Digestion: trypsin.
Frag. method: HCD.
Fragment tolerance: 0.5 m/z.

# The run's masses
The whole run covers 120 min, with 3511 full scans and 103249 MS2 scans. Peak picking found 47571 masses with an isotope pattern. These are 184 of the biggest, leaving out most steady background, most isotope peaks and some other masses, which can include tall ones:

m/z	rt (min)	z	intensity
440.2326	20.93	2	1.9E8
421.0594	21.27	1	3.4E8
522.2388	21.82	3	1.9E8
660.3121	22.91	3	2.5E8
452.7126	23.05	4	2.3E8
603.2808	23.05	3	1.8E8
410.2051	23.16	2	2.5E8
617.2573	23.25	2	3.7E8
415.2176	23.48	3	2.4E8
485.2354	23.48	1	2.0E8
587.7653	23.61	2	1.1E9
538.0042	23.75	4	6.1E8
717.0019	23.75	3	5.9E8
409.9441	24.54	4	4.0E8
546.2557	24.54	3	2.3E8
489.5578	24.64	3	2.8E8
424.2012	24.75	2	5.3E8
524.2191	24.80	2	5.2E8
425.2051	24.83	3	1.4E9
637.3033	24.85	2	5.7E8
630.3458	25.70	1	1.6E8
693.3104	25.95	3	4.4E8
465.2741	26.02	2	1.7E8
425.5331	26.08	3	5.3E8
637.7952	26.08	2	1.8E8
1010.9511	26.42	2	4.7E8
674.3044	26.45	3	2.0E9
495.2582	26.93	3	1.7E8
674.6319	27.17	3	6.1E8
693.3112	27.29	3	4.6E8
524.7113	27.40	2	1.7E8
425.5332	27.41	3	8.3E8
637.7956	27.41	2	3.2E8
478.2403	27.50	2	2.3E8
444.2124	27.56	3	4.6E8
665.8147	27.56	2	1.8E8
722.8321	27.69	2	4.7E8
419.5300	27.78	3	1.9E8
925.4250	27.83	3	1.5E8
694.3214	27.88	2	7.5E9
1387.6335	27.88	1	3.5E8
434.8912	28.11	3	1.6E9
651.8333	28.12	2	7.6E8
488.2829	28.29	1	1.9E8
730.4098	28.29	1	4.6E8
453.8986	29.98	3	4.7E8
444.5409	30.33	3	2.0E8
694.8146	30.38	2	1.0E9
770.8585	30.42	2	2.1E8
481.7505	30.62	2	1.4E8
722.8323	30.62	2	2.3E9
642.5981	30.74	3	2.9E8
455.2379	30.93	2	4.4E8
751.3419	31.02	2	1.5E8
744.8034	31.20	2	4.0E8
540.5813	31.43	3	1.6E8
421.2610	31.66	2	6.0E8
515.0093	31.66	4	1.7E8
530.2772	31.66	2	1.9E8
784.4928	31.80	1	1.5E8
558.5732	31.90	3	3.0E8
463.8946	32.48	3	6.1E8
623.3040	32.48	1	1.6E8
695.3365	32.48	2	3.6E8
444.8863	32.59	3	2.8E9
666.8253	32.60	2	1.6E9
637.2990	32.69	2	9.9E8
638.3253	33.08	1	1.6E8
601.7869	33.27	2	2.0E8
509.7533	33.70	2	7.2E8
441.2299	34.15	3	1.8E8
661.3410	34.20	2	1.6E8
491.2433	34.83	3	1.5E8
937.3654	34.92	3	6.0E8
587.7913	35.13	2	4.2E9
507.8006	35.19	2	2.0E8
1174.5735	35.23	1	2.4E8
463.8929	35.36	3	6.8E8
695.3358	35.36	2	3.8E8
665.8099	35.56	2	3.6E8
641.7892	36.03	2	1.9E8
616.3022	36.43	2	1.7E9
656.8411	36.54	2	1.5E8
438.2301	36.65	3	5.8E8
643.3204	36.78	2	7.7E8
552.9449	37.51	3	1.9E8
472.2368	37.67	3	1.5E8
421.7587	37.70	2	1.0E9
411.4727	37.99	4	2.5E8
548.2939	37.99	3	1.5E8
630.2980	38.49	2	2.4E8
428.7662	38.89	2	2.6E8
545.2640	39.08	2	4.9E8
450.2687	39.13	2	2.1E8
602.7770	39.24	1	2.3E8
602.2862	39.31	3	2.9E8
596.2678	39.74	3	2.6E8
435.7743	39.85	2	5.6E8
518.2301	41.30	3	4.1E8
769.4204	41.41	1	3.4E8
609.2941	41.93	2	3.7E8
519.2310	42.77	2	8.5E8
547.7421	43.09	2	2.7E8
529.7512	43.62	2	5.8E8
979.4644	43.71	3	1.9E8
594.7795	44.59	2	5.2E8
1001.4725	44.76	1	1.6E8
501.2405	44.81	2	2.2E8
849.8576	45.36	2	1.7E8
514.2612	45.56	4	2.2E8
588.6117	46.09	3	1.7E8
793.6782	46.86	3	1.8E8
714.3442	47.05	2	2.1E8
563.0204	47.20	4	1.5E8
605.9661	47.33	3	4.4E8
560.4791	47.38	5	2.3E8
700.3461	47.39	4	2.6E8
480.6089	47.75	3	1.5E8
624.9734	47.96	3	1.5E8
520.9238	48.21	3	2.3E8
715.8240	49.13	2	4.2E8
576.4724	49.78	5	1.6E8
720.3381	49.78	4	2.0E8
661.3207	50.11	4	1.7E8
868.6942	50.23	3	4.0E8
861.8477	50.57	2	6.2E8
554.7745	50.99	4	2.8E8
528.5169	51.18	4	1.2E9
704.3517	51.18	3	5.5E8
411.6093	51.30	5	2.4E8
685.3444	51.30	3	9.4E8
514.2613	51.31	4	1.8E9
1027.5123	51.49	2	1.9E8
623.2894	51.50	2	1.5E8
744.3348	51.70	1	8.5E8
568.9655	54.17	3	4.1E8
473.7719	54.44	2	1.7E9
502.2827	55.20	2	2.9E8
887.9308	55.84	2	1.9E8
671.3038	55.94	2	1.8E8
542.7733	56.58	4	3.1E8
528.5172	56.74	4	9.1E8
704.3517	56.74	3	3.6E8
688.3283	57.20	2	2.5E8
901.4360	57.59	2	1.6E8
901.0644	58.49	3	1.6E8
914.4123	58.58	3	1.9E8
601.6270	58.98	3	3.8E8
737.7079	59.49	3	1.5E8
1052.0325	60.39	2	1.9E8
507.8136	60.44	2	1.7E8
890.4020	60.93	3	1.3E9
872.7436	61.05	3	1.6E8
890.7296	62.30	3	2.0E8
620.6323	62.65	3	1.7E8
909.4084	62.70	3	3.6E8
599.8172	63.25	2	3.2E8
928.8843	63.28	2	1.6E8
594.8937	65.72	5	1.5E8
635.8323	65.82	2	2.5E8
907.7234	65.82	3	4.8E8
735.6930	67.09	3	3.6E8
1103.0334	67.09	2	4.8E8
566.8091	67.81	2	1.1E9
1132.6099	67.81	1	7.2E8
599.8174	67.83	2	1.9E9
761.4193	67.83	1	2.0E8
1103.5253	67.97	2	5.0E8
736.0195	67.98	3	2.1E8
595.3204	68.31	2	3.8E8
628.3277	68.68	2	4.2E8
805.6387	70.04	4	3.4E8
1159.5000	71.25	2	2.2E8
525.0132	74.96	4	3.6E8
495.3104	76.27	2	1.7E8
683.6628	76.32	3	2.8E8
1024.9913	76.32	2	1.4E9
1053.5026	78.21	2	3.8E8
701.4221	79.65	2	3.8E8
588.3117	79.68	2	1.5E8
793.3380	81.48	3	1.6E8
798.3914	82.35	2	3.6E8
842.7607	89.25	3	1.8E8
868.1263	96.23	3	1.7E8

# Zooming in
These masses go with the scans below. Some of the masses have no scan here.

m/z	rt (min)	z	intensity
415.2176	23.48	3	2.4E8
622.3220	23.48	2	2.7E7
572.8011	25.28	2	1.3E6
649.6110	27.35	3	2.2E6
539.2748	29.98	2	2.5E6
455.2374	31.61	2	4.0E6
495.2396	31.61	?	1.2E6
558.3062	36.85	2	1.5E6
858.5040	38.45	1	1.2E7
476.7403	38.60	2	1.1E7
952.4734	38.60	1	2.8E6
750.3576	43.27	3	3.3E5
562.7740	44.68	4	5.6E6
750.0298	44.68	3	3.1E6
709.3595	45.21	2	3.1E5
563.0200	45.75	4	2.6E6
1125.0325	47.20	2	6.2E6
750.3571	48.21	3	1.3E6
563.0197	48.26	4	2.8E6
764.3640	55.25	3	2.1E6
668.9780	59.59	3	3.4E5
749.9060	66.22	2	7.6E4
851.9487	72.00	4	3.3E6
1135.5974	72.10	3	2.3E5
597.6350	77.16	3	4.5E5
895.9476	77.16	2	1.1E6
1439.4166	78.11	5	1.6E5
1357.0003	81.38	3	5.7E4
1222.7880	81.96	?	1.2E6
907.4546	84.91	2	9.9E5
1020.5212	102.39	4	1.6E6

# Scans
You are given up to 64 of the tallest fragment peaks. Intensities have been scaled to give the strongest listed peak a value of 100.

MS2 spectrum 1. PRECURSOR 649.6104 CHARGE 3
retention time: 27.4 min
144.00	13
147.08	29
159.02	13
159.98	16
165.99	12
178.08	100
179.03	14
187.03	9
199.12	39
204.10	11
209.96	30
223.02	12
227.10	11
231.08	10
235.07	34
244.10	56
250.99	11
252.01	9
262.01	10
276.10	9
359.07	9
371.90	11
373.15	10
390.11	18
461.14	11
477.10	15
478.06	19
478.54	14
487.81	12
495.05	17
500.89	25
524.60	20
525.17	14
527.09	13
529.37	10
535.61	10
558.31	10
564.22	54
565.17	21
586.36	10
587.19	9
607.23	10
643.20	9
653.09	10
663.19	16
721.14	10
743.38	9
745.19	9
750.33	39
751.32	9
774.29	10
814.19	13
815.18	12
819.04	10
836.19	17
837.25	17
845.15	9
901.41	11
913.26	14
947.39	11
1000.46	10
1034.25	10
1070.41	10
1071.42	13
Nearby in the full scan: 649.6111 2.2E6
Fragment matches:
y1+: 147.08
b2+: 231.08
y2+: 276.10
b3+: 359.07
y3+: 390.11
y4+: 477.10
y9++: 500.89
y5+: 564.22
y5+ isotope: 565.17
b5+: 643.20
y6+: 663.19
y7+: 750.33
y7+ isotope: 751.32
b15++: 836.19
y8+: 913.26
b8+: 947.39
y9+: 1000.46
b9+: 1034.25
y10-NH3+: 1070.41
ID: DDKHFGC[Carbamidomethyl]SSYSVSSNEK - high

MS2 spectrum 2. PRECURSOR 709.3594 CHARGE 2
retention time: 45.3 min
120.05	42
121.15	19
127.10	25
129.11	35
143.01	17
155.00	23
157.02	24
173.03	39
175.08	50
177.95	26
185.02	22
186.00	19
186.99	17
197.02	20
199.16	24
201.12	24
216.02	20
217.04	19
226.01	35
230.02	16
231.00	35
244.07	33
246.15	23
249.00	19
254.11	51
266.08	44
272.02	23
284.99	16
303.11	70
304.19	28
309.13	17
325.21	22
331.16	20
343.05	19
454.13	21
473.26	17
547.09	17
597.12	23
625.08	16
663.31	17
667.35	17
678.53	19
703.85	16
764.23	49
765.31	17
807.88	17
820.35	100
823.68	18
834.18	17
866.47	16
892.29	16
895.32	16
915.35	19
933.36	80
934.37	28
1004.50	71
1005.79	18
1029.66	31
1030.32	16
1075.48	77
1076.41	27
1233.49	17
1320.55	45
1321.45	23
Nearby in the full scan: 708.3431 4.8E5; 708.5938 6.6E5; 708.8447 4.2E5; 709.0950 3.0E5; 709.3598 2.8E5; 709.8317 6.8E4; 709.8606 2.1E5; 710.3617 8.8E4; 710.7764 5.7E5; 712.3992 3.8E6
Fragment matches:
a2+ or y1-H2O+: 157.02
y1+: 175.08
b2+: 185.02
a3+: 244.07
b3-H2O+: 254.11
b3+: 272.02
y3+: 331.16
b4+: 343.05
b8-H2O+: 667.35
y7+: 820.35
y8+: 933.36
y8+ isotope: 934.37
y9+: 1004.50
y10+: 1075.48
y10+ isotope: 1076.41
y12+: 1233.49
y13+: 1320.55
y13+ isotope: 1321.45
ID: PSSAAALSLC[Carbamidomethyl]EGVR - high

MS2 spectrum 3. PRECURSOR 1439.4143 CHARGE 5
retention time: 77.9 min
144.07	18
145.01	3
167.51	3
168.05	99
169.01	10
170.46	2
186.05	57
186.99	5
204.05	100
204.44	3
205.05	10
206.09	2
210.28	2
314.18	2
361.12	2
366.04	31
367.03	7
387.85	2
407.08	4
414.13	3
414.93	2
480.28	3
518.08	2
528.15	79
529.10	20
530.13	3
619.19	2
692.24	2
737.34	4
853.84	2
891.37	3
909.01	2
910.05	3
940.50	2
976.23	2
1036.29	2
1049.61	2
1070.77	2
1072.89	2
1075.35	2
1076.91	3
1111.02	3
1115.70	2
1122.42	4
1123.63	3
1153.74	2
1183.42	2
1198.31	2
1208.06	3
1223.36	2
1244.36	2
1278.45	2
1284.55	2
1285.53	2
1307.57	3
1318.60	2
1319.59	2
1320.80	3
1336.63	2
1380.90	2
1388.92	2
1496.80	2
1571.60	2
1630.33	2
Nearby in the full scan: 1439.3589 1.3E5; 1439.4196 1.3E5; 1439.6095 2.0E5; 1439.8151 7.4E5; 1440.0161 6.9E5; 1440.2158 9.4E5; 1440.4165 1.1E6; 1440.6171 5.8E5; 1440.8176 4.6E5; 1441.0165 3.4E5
Fragment matches: -
ID: unassigned

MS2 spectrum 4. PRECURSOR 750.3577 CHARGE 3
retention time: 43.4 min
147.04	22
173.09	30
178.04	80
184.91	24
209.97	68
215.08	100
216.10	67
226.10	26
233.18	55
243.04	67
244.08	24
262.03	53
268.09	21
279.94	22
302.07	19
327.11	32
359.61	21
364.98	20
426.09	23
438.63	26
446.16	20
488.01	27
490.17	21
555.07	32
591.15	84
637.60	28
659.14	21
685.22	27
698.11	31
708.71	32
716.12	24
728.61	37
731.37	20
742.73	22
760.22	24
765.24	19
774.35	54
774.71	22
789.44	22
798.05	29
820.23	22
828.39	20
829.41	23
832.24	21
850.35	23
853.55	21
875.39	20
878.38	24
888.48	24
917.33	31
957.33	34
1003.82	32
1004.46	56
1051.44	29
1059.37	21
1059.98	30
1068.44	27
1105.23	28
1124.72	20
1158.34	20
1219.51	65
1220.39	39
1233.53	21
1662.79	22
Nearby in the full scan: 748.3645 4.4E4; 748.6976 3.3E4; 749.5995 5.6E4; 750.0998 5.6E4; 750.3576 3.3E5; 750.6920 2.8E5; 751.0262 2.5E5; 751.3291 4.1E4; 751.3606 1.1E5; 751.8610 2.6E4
Fragment matches:
y1+: 147.04
a2+: 215.08
b2+: 243.04
y2+: 262.03
a3+: 302.07
y14+++: 555.07
y5+: 591.15
b6-NH3+: 685.22
y12++: 731.37
y13++: 774.35
y14++: 832.24
y7+: 875.39
b8+: 917.33
y17++: 1003.82
y8+: 1004.46
y18-H2O++: 1059.37
y18++: 1068.44
y10+: 1219.51
y10+ isotope: 1220.39
y14+: 1662.79
ID: IESQEN[Deamidated]SKLSQEFHSLEDK - medium; IESQ[Deamidated]ENSKLSQEFHSLEDK - very low; IESQENSKLSQ[Deamidated]EFHSLEDK - very low
The fragments leave the site open.

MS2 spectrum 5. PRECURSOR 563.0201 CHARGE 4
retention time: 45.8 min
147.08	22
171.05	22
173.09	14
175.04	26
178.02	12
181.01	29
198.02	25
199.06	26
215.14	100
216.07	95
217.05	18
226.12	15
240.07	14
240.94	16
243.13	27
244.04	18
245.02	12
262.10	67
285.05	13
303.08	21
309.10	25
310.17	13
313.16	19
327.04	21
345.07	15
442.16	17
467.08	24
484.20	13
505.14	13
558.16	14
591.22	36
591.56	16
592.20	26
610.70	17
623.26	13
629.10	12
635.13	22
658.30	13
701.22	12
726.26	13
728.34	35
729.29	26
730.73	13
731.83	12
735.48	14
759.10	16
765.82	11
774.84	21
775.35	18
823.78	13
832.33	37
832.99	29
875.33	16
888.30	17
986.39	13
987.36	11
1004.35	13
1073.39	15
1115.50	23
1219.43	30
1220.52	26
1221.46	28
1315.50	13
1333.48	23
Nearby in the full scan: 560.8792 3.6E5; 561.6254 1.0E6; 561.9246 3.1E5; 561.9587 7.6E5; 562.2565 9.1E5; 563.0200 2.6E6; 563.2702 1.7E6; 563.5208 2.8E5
Fragment matches:
y1+: 147.08
a2+: 215.14
b2+: 243.13
y2+: 262.10
y5+: 591.22
y10++: 610.70
b11++: 623.26
b6+: 701.22
y6+: 728.34
y13++: 774.84
y14++: 832.33
y7+: 875.33
y8-H2O+: 986.39
y8+: 1004.35
y9-H2O+: 1115.50
y11+: 1333.48
ID: IESQENSKLSQ[Deamidated]EFHSLEDK - medium; IESQEN[Deamidated]SKLSQEFHSLEDK - very low
The fragments leave the site open.

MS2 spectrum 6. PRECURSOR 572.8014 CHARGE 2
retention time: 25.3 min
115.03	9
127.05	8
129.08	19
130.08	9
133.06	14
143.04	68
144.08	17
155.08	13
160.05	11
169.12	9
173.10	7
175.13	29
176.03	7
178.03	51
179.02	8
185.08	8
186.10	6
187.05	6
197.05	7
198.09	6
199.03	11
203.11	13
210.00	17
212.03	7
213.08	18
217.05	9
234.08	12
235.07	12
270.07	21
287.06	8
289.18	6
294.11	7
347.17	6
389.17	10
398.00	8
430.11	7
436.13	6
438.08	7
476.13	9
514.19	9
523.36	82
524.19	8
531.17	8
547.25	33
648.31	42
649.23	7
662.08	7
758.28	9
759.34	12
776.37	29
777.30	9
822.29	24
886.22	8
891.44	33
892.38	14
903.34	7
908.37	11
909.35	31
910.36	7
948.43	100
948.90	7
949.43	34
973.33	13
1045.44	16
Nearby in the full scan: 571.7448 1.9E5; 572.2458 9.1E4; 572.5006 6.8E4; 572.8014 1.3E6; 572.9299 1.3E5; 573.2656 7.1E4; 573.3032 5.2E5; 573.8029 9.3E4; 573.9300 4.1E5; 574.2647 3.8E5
Fragment matches:
a2+: 169.12
y1+: 175.13
b2+: 197.05
y2-H2O+: 270.07
y3+: 389.17
y10++: 523.36
y5+: 547.25
y6+: 648.31
y6+ isotope: 649.23
y7-NH3+: 759.34
y7+: 776.37
y7+ isotope: 777.30
y8+: 891.44
y8+ isotope: 892.38
y9+: 948.43
y10+: 1045.44
ID: VPGDQTSATIR - high

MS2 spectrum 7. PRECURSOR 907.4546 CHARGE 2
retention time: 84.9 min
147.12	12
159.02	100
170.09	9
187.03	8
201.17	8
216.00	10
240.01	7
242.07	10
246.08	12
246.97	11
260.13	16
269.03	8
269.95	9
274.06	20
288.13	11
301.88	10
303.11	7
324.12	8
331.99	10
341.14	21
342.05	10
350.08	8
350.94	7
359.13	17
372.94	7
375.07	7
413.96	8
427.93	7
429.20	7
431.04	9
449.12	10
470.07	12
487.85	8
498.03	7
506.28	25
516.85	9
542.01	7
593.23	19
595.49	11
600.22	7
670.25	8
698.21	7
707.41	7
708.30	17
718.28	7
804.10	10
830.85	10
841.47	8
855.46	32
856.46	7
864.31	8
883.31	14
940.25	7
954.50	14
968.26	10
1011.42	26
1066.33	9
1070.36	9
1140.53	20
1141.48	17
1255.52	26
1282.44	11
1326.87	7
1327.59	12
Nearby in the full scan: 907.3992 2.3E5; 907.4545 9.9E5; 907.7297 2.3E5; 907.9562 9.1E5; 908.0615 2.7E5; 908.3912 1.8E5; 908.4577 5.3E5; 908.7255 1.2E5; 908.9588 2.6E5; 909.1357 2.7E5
Fragment matches:
y1+: 147.12
imm. W: 159.02
b2+: 201.17
y2-H2O+: 242.07
y2+: 260.13
y3-H2O+: 341.14
a3+ or y3+: 359.13
y4+: 506.28
y5+: 593.23
y6+: 708.30
y7+: 855.46
y7+ isotope: 856.46
y8+: 954.50
y9+: 1011.42
y10+: 1140.53
y10+ isotope: 1141.48
y11+: 1255.52
ID: LSWTADEGVFDSFVLK - high

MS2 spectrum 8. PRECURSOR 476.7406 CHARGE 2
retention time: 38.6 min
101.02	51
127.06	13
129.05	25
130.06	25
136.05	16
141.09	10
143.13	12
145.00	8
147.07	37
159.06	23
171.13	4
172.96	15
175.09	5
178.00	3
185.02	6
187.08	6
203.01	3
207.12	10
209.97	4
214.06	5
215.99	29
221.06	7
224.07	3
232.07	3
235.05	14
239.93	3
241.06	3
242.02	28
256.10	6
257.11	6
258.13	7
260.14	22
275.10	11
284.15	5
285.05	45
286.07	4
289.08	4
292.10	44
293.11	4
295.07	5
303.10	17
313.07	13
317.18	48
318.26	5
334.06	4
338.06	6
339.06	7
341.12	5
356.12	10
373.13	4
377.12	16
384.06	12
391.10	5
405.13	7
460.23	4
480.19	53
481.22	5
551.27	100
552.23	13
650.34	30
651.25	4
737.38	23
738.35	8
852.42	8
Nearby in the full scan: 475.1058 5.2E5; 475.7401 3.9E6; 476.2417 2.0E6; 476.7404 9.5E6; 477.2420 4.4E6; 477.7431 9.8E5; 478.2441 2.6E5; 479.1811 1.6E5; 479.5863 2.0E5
Fragment matches:
b1+: 101.02
y1-H2O+: 129.05
imm. Y: 136.05
y1+: 147.07
b2+: 215.99
y2+: 260.14
a3+: 275.10
b3-H2O+: 285.05
b3+: 303.10
y3+: 317.18
b4-H2O+: 384.06
y4+: 480.19
y4+ isotope: 481.22
y5+: 551.27
y5+ isotope: 552.23
y6+: 650.34
y6+ isotope: 651.25
y7+: 737.38
y7+ isotope: 738.35
y8+: 852.42
ID: [Carbamyl]-GDSVAYGLK - fairly high

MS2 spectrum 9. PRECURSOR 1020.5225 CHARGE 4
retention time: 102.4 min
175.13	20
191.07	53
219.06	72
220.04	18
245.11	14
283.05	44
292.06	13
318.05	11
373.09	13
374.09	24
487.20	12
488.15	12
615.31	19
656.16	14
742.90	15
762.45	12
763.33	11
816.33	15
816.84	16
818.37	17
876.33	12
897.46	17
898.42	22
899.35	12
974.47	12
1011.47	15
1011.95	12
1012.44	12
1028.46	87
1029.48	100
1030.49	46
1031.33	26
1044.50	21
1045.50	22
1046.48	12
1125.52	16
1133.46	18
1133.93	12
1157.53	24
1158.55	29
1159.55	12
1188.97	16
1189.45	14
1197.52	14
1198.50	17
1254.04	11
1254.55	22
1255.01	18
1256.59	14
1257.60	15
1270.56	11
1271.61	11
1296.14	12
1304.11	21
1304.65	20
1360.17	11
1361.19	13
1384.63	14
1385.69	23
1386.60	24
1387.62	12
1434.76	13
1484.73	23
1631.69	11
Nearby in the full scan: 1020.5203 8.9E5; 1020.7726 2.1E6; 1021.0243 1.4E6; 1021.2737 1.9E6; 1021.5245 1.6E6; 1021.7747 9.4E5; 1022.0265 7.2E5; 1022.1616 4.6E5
Fragment matches:
y1+: 175.13
a2+: 191.07
b2+: 219.06
b3+: 318.05
a8+ or y13++: 816.33
y6+: 818.37
y8-NH3+ or y16++: 1011.47
y8+: 1028.46
y20++: 1254.04
y10+: 1270.56
y10+ isotope: 1271.61
y22++: 1360.17
y11+: 1384.63
b28++: 1631.69
ID: AFVPGQPFELQFLVLENEYQVFVNNKPIC[Carbamidomethyl]QFAHR - fairly high

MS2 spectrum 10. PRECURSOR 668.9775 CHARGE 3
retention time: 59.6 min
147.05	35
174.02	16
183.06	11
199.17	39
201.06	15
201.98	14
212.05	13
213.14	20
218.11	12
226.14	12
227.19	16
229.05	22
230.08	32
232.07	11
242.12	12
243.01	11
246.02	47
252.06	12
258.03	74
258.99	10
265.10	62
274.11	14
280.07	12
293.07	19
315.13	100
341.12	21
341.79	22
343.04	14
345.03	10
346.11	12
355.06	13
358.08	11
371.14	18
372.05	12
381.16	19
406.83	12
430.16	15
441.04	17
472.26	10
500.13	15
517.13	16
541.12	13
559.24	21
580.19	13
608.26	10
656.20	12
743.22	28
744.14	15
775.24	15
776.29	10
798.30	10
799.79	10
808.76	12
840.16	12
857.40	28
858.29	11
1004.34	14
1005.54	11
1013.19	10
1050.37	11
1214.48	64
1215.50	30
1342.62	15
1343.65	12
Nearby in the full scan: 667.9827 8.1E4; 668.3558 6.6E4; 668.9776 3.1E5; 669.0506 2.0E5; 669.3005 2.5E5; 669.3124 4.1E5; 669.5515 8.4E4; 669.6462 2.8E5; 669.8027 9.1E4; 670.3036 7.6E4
Fragment matches:
y1+: 147.05
a2+: 265.10
b2+: 293.07
y3+: 381.16
y9++: 559.24
y10++: 608.26
y5+: 656.20
y6+: 743.22
y6+ isotope: 744.14
y7+ or y14++: 857.40
y8+: 1004.34
y8+ isotope: 1005.54
y10+: 1214.48
y10+ isotope: 1215.50
y11+: 1342.62
y11+ isotope: 1343.65
ID: YEPC[Carbamidomethyl]IKPLFNSC[Carbamidomethyl]DSFK - high

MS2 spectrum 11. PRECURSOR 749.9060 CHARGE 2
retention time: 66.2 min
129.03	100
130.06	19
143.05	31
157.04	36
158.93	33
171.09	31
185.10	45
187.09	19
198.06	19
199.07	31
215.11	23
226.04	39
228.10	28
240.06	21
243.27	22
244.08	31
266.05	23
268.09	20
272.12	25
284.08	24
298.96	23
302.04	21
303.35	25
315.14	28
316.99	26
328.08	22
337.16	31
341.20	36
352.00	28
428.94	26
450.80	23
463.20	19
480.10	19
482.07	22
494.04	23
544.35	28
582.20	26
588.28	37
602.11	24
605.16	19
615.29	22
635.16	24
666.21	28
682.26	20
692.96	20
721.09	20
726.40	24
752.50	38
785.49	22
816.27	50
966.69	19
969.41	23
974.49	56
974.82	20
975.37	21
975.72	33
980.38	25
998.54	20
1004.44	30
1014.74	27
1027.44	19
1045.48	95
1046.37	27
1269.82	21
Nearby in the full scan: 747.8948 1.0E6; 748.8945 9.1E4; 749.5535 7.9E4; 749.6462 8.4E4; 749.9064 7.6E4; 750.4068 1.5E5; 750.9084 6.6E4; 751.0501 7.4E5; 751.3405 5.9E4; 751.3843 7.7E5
Fragment matches:
a2+: 143.05
y1-H2O+: 157.04
b2+: 171.09
y2+: 272.12
b3+: 284.08
b4+: 341.20
b7+: 582.20
y5+: 588.28
y7+: 816.27
y9+: 974.49
y10-H2O+: 1027.44
y10+: 1045.48
y10+ isotope: 1046.37
ID: GLIGLAGTIDC[Carbamidomethyl]VGPR - high

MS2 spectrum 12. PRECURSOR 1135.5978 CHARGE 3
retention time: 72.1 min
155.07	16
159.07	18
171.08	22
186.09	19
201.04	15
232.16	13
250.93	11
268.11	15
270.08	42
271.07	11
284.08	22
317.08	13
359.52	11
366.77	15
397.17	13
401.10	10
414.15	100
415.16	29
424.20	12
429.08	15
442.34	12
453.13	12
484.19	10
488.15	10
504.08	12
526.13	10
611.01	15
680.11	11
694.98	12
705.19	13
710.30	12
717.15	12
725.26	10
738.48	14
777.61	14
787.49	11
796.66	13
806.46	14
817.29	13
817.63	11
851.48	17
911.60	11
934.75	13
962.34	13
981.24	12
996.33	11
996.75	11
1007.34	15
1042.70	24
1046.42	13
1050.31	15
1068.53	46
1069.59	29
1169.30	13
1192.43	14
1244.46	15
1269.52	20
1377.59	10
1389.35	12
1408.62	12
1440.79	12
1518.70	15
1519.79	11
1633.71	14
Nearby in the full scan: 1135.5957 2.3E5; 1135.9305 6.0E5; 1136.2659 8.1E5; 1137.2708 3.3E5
Fragment matches:
imm. W: 159.07
b2+: 171.08
b3+: 270.08
y3+: 317.08
y4-NH3+: 397.17
y4+: 414.15
y4+ isotope: 415.16
b18++: 934.75
y10+: 1068.53
y10+ isotope: 1069.59
b22++: 1169.30
y28++: 1518.70
ID: GIVVTAYSPLGSPDRPWAKPEDPSILEDPGIK - fairly high

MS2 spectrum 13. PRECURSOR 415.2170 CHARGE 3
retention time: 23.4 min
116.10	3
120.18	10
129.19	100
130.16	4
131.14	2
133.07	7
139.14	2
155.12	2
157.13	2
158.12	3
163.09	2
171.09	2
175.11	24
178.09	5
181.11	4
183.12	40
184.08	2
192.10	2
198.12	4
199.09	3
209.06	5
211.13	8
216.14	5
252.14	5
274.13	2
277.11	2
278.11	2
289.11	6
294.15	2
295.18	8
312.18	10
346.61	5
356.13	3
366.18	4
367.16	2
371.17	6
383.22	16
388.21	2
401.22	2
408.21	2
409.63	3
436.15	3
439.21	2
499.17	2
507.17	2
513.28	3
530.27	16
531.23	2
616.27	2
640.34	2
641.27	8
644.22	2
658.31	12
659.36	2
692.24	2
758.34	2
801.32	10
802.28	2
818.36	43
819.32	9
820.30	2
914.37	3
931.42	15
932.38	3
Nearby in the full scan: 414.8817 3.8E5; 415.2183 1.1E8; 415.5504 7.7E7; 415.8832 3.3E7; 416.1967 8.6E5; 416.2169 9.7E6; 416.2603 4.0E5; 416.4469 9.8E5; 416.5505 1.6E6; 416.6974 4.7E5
Fragment matches:
imm. F: 120.18
y1-NH3+: 158.12
y1+: 175.11
y3++: 192.10
b2-H2O+: 198.12
b2+: 216.14
y2+: 312.18
y3-NH3+: 366.18
y3+: 383.22
y4-NH3+: 513.28
y4+: 530.27
y4+ isotope: 531.23
y5-NH3+: 641.27
y5+: 658.31
y5+ isotope: 659.36
y6-NH3+: 801.32
y6-NH3+ isotope: 802.28
y6+: 818.36
y6+ isotope: 819.32
y7+: 931.42
ID: SKPIC[Carbamidomethyl]QFAHR - high

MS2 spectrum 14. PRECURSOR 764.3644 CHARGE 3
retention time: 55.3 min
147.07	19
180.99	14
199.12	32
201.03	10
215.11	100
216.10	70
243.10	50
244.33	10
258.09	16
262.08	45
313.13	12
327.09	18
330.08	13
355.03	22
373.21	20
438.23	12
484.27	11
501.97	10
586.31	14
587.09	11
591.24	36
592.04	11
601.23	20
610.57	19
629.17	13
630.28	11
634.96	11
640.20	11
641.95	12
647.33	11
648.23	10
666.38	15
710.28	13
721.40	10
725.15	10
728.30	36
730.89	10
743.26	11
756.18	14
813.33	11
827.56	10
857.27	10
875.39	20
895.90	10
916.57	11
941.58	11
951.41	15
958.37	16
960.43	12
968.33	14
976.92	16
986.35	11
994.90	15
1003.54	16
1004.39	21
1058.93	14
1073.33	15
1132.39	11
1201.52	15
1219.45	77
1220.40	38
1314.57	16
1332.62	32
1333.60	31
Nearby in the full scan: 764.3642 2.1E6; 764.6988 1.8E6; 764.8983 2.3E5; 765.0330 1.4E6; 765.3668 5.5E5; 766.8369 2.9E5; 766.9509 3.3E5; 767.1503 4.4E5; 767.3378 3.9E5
Fragment matches:
y1+: 147.07
a2+: 258.09
y2+: 262.08
b3-H2O+: 355.03
b3+ or y3-H2O+: 373.21
y7++: 438.23
y5+: 591.24
y5+ isotope: 592.04
y10-H2O++: 601.23
y10++: 610.57
y6-H2O+: 710.28
y6+: 728.30
y12++: 730.89
b7-H2O+: 813.33
y7+: 875.39
y15++: 895.90
y16++: 960.43
y17++: 1003.54
y8+: 1004.39
y9+: 1132.39
y10-H2O+: 1201.52
y10+: 1219.45
y10+ isotope: 1220.40
y11-H2O+: 1314.57
y11+: 1332.62
y11+ isotope: 1333.60
ID: [Carbamyl]-IESQENSKLSQEFHSLEDK - low

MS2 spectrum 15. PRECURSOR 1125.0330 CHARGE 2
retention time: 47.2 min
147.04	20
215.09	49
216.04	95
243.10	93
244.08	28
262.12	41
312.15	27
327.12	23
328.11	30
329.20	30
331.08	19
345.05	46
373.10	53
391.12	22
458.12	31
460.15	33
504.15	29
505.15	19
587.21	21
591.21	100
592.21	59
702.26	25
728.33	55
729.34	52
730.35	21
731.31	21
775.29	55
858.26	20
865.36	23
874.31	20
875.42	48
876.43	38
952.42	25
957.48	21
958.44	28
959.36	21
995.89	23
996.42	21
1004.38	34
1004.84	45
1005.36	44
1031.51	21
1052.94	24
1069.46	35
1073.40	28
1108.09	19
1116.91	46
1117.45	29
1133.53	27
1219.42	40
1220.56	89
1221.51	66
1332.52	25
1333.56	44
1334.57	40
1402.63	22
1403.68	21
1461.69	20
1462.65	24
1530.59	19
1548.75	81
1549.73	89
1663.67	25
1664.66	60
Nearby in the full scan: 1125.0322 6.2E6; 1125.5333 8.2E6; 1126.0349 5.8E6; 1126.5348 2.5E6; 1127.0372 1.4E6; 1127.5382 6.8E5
Fragment matches:
y1+: 147.04
a2+: 215.09
b2+: 243.10
y2+: 262.12
b3-H2O+: 312.15
y3+: 391.12
b4+: 458.12
y4+: 504.15
b5+: 587.21
y5+: 591.21
y6+: 728.33
y12++: 731.31
y13++: 775.29
y7+: 875.42
y8+: 1004.38
y9+: 1133.53
y10+: 1220.56
y10+ isotope: 1221.51
y11+: 1333.56
y11+ isotope: 1334.57
y12+: 1461.69
y13+: 1548.75
y13+ isotope: 1549.73
ID: IESQENSKLSQ[Deamidated]EFHSLEDK - medium; IESQEN[Deamidated]SKLSQEFHSLEDK - very low
The fragments leave the site open.

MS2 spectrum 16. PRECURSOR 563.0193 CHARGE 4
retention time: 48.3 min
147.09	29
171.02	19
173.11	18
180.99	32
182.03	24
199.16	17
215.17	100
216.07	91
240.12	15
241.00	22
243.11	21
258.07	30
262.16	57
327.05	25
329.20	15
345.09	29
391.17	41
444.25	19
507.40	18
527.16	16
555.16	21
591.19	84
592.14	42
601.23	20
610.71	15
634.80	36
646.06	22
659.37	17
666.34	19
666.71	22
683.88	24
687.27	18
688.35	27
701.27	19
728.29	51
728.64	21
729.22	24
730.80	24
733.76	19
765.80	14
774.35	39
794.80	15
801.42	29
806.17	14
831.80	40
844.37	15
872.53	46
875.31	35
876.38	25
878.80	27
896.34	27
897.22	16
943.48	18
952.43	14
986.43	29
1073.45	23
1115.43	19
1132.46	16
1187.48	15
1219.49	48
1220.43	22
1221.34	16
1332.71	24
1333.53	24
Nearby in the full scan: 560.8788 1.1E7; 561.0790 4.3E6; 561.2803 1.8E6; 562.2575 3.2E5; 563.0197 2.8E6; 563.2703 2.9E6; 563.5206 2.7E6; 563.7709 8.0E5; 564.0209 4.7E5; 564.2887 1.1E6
Fragment matches:
y1+: 147.09
a2+: 215.17
b2+: 243.11
y2+: 262.16
y3+: 391.17
y14+++: 555.16
y5+: 591.19
y5+ isotope: 592.14
y10-H2O++: 601.23
y10++: 610.71
y11++: 666.71
y6+: 728.29
y12++: 730.80
y13++: 774.35
y14++: 831.80
y7+: 875.31
y7+ isotope: 876.38
y15++: 896.34
y8-H2O+: 986.43
y9-NH3+: 1115.43
y9+: 1132.46
y10+: 1219.49
y10+ isotope: 1220.43
y11+: 1332.71
y11+ isotope: 1333.53
ID: IESQEN[Deamidated]SKLSQEFHSLEDK - fairly high; IESQ[Deamidated]ENSKLSQEFHSLEDK - very low
The fragments leave the site open.

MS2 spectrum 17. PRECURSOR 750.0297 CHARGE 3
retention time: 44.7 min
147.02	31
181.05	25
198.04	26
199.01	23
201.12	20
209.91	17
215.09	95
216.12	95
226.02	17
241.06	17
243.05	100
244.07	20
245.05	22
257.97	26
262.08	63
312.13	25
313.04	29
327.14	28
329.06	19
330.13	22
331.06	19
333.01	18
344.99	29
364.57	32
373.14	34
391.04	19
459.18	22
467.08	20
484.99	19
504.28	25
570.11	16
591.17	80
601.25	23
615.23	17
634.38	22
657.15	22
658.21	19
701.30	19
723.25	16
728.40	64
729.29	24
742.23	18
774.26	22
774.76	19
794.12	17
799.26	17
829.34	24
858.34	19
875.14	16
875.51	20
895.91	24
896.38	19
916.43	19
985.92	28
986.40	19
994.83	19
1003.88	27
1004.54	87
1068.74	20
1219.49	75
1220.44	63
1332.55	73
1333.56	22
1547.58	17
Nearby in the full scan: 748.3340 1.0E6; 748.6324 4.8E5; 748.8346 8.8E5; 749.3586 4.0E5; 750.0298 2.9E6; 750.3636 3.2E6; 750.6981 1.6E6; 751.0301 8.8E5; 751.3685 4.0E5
Against scan 16, the neutral mass is about 0.98 Da lighter. The peaks in common include scan 16's y3+, y5+, y6+, y7+, y10+, y11+, y13++ and y15++.
Fragment matches:
y1+: 147.02
a2+: 215.09
b2+: 243.05
y2-NH3+: 245.05
y2+: 262.08
b3-H2O+: 312.13
b3+: 330.13
y6++: 364.57
y3-H2O+: 373.14
y3+: 391.04
b8++: 459.18
y4+: 504.28
b5-NH3+: 570.11
y5+: 591.17
y10-H2O++: 601.25
b6+: 701.30
y6+: 728.40
y6+ isotope: 729.29
y13++: 774.26
b14++: 829.34
y7-NH3+: 858.34
y7+: 875.51
y15++: 895.91
b8+: 916.43
y8-H2O+: 986.40
y17++: 1003.88
y8+: 1004.54
y10+: 1219.49
y10+ isotope: 1220.44
y11+: 1332.55
y11+ isotope: 1333.56
y13+: 1547.58
ID: IESQENSKLSQEFHSLEDK - high

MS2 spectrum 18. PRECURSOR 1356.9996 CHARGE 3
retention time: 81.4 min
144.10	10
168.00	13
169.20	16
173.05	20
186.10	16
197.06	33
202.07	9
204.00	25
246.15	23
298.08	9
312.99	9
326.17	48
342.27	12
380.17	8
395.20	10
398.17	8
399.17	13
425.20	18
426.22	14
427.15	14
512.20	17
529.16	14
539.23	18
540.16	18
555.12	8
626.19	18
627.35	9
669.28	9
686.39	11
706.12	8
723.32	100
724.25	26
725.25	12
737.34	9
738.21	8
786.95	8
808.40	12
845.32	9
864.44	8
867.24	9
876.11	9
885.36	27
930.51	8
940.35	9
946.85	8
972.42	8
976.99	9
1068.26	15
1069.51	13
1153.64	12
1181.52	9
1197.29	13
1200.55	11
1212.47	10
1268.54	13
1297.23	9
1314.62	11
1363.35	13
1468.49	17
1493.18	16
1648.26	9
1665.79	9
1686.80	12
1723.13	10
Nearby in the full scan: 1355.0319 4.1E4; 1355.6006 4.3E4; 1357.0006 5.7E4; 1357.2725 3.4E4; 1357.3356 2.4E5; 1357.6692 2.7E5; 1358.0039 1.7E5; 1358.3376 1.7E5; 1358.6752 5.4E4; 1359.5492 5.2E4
Fragment matches:
a2+: 173.05
y2+: 246.15
b3+: 298.08
y5-NH3+: 512.20
y5+: 529.16
y6+: 626.19
y6+ isotope: 627.35
y7+: 723.32
y7+ isotope: 724.25
y10+: 1068.26
y11+: 1197.29
y12+: 1268.54
y24++: 1314.62
y14+: 1468.49
y31++: 1723.13
ID: SIPVEVDESEPYPSQLLKPLSEYSLAEESEPPAPDAR - fairly high

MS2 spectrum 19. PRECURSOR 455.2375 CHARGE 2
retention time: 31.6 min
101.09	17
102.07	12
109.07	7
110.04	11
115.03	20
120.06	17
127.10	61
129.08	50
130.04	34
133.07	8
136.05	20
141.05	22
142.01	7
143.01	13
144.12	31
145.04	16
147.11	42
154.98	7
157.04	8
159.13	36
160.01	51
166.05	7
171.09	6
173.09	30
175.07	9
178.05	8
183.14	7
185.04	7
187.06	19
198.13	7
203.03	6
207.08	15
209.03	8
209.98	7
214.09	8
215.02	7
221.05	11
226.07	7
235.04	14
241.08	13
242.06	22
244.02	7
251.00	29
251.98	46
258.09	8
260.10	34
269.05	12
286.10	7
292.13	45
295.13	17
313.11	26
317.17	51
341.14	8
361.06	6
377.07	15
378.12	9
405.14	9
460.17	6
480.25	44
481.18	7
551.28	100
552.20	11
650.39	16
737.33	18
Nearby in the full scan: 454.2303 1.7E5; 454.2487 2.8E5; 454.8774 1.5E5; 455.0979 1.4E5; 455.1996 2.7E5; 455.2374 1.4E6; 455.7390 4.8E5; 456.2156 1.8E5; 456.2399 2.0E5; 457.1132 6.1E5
Against scan 8, this peptide measures about 43.01 Da lighter. The peaks in common include that scan's y1+, y3+, y4+, y5+, y6+ and y7+. Moved by the same mass: that scan's b2+ to 173.09.
Fragment matches:
y1-H2O+: 129.08
imm. Y: 136.05
y1+: 147.11
b2-H2O+: 154.98
b2+: 173.09
b3-H2O+: 242.06
b3+ or y2+: 260.10
y3+: 317.17
b4-H2O+: 341.14
y4+: 480.25
y4+ isotope: 481.18
y5+: 551.28
y5+ isotope: 552.20
y6+: 650.39
y7+: 737.33
ID: GDSVAYGLK - high

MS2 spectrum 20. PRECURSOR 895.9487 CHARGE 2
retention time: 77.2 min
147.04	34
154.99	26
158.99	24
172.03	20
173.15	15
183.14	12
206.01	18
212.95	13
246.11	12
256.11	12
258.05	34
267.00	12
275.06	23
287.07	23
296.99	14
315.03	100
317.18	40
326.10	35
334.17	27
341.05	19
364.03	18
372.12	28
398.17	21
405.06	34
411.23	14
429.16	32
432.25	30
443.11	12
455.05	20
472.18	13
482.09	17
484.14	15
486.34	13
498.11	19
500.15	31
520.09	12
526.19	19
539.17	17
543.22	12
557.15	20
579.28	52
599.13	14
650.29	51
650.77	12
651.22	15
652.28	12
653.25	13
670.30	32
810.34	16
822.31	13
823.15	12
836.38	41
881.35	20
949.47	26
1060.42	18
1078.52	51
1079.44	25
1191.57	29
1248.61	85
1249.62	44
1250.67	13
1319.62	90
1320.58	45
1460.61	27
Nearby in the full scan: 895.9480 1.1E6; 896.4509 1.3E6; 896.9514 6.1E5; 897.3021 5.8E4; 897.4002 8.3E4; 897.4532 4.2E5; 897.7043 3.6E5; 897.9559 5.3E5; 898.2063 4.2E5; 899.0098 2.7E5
Fragment matches:
y1+: 147.04
b2+: 154.99
imm. W: 158.99
y2+: 246.11
a3+: 287.07
b3-H2O+: 296.99
b3+: 315.03
y3+: 317.18
y4+: 432.25
a4+: 443.11
y5+: 579.28
b6+: 599.13
y6+: 650.29
y7+: 836.38
y8+: 949.47
y9+: 1078.52
y9+ isotope: 1079.44
y10+: 1191.57
y11+: 1248.61
y11+ isotope: 1249.62
y12+: 1319.62
y12+ isotope: 1320.58
ID: GPC[Carbamidomethyl]RAGIELWAFDAVK selected as M+1 - fairly high

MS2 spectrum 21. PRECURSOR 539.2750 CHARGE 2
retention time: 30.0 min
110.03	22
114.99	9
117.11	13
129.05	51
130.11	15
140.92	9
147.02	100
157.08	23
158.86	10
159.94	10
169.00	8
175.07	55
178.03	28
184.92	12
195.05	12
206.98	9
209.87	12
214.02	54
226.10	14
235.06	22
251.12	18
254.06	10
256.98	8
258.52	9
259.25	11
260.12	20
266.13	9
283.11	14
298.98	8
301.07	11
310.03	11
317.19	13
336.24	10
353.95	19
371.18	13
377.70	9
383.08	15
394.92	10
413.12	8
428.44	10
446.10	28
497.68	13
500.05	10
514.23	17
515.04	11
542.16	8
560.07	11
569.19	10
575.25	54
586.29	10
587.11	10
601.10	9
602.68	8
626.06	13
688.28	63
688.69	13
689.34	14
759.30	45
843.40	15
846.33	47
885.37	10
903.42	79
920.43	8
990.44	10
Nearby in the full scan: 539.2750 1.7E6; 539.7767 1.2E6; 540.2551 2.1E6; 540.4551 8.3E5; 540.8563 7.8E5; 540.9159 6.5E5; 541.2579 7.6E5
Fragment matches:
y1-H2O+: 129.05
y1+ or a2+: 147.02
b2-H2O+: 157.08
b2+: 175.07
b3-H2O+: 214.02
y2+: 260.12
b4-H2O+: 301.07
y3+: 317.19
y4+: 446.10
y5+: 575.25
y6+: 688.28
y7+: 759.30
y8+: 846.33
y9-H2O+: 885.37
y9+: 903.42
y10+: 990.44
ID: SSGSALEEGIK - high

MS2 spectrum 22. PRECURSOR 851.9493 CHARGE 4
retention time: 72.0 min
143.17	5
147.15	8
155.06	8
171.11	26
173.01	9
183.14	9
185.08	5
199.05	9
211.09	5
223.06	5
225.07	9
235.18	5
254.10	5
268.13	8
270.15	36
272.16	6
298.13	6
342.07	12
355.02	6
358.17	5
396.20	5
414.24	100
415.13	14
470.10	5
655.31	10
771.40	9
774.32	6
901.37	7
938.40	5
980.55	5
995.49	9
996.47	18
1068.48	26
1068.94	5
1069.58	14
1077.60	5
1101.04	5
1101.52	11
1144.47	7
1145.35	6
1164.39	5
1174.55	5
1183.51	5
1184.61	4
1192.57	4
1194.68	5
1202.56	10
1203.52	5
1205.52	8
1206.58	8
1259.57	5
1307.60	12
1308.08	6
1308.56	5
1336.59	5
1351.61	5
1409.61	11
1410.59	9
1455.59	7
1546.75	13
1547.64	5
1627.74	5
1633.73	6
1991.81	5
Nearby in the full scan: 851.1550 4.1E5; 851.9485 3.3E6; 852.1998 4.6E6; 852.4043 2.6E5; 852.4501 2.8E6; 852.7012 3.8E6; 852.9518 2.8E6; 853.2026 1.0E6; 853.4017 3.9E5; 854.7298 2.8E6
The same neutral mass as scan 12, at another charge and at about the same time. The peaks in common include scan 12's b2+, b3+, y4+ and y10+.
Fragment matches:
a2+: 143.17
y1+: 147.15
b2+: 171.11
b4++: 185.08
b3+: 270.15
y4+: 414.24
y4+ isotope: 415.13
y7+: 771.40
y10+: 1068.48
y21++: 1174.55
y11+: 1183.51
y11+ isotope: 1184.61
y22++: 1202.56
y24++: 1307.60
y13+: 1409.61
y13+ isotope: 1410.59
ID: GIVVTAYSPLGSPDRPWAKPEDPSILEDPGIK - fairly high

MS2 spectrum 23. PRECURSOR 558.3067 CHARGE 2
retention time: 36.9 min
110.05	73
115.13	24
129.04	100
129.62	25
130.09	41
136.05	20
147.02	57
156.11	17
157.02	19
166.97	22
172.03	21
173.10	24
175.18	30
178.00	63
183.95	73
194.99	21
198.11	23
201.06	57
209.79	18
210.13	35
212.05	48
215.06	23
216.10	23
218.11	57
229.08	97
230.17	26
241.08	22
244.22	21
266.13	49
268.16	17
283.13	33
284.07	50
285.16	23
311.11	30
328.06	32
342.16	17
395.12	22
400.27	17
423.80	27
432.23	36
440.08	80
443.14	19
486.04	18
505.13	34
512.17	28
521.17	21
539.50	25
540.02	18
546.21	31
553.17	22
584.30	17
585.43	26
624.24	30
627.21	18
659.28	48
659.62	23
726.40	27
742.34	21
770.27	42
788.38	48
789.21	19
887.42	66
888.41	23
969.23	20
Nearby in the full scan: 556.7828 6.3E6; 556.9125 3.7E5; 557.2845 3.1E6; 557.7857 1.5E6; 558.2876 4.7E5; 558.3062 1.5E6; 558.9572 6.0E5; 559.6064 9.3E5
Fragment matches:
y1-H2O+: 129.04
y1+: 147.02
a2+: 201.06
b2-NH3+: 212.05
y2+: 218.11
b2+: 229.08
b3-NH3+: 311.11
b3+: 328.06
y4+: 432.23
b4-NH3+: 440.08
y5+: 546.21
b5-NH3+: 553.17
y6+: 659.28
y7+: 788.38
y7+ isotope: 789.21
y8+: 887.42
y8+ isotope: 888.41
ID: NNVELNTLAK - high

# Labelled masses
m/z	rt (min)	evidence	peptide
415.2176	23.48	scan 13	SKPIC[Carbamidomethyl]QFAHR
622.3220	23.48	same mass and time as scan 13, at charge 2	SKPIC[Carbamidomethyl]QFAHR
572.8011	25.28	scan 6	VPGDQTSATIR
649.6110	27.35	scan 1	DDKHFGC[Carbamidomethyl]SSYSVSSNEK
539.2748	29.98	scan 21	SSGSALEEGIK
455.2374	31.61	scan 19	GDSVAYGLK
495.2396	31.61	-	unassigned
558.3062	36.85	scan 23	NNVELNTLAK
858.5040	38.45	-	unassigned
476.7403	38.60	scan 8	[Carbamyl]-GDSVAYGLK
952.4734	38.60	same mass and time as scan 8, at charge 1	[Carbamyl]-GDSVAYGLK
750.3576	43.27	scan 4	IESQEN[Deamidated]SKLSQEFHSLEDK (site uncertain)
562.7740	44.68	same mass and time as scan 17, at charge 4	IESQENSKLSQEFHSLEDK
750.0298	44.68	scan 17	IESQENSKLSQEFHSLEDK
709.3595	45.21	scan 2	PSSAAALSLC[Carbamidomethyl]EGVR
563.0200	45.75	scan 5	IESQENSKLSQ[Deamidated]EFHSLEDK (site uncertain)
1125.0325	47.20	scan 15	IESQENSKLSQ[Deamidated]EFHSLEDK (uncertain)
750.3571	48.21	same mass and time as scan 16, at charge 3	IESQEN[Deamidated]SKLSQEFHSLEDK (site uncertain)
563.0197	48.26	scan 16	IESQEN[Deamidated]SKLSQEFHSLEDK (site uncertain)
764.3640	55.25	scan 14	[Carbamyl]-IESQENSKLSQEFHSLEDK (only a guess)
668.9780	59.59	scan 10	YEPC[Carbamidomethyl]IKPLFNSC[Carbamidomethyl]DSFK
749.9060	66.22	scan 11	GLIGLAGTIDC[Carbamidomethyl]VGPR
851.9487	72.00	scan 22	GIVVTAYSPLGSPDRPWAKPEDPSILEDPGIK
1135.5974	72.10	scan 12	GIVVTAYSPLGSPDRPWAKPEDPSILEDPGIK
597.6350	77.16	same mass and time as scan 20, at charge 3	GPC[Carbamidomethyl]RAGIELWAFDAVK selected as M+1
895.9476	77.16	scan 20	GPC[Carbamidomethyl]RAGIELWAFDAVK selected as M+1
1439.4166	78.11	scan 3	unassigned
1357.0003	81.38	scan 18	SIPVEVDESEPYPSQLLKPLSEYSLAEESEPPAPDAR
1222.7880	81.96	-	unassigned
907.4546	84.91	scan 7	LSWTADEGVFDSFVLK
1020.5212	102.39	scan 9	AFVPGQPFELQFLVLENEYQVFVNNKPIC[Carbamidomethyl]QFAHR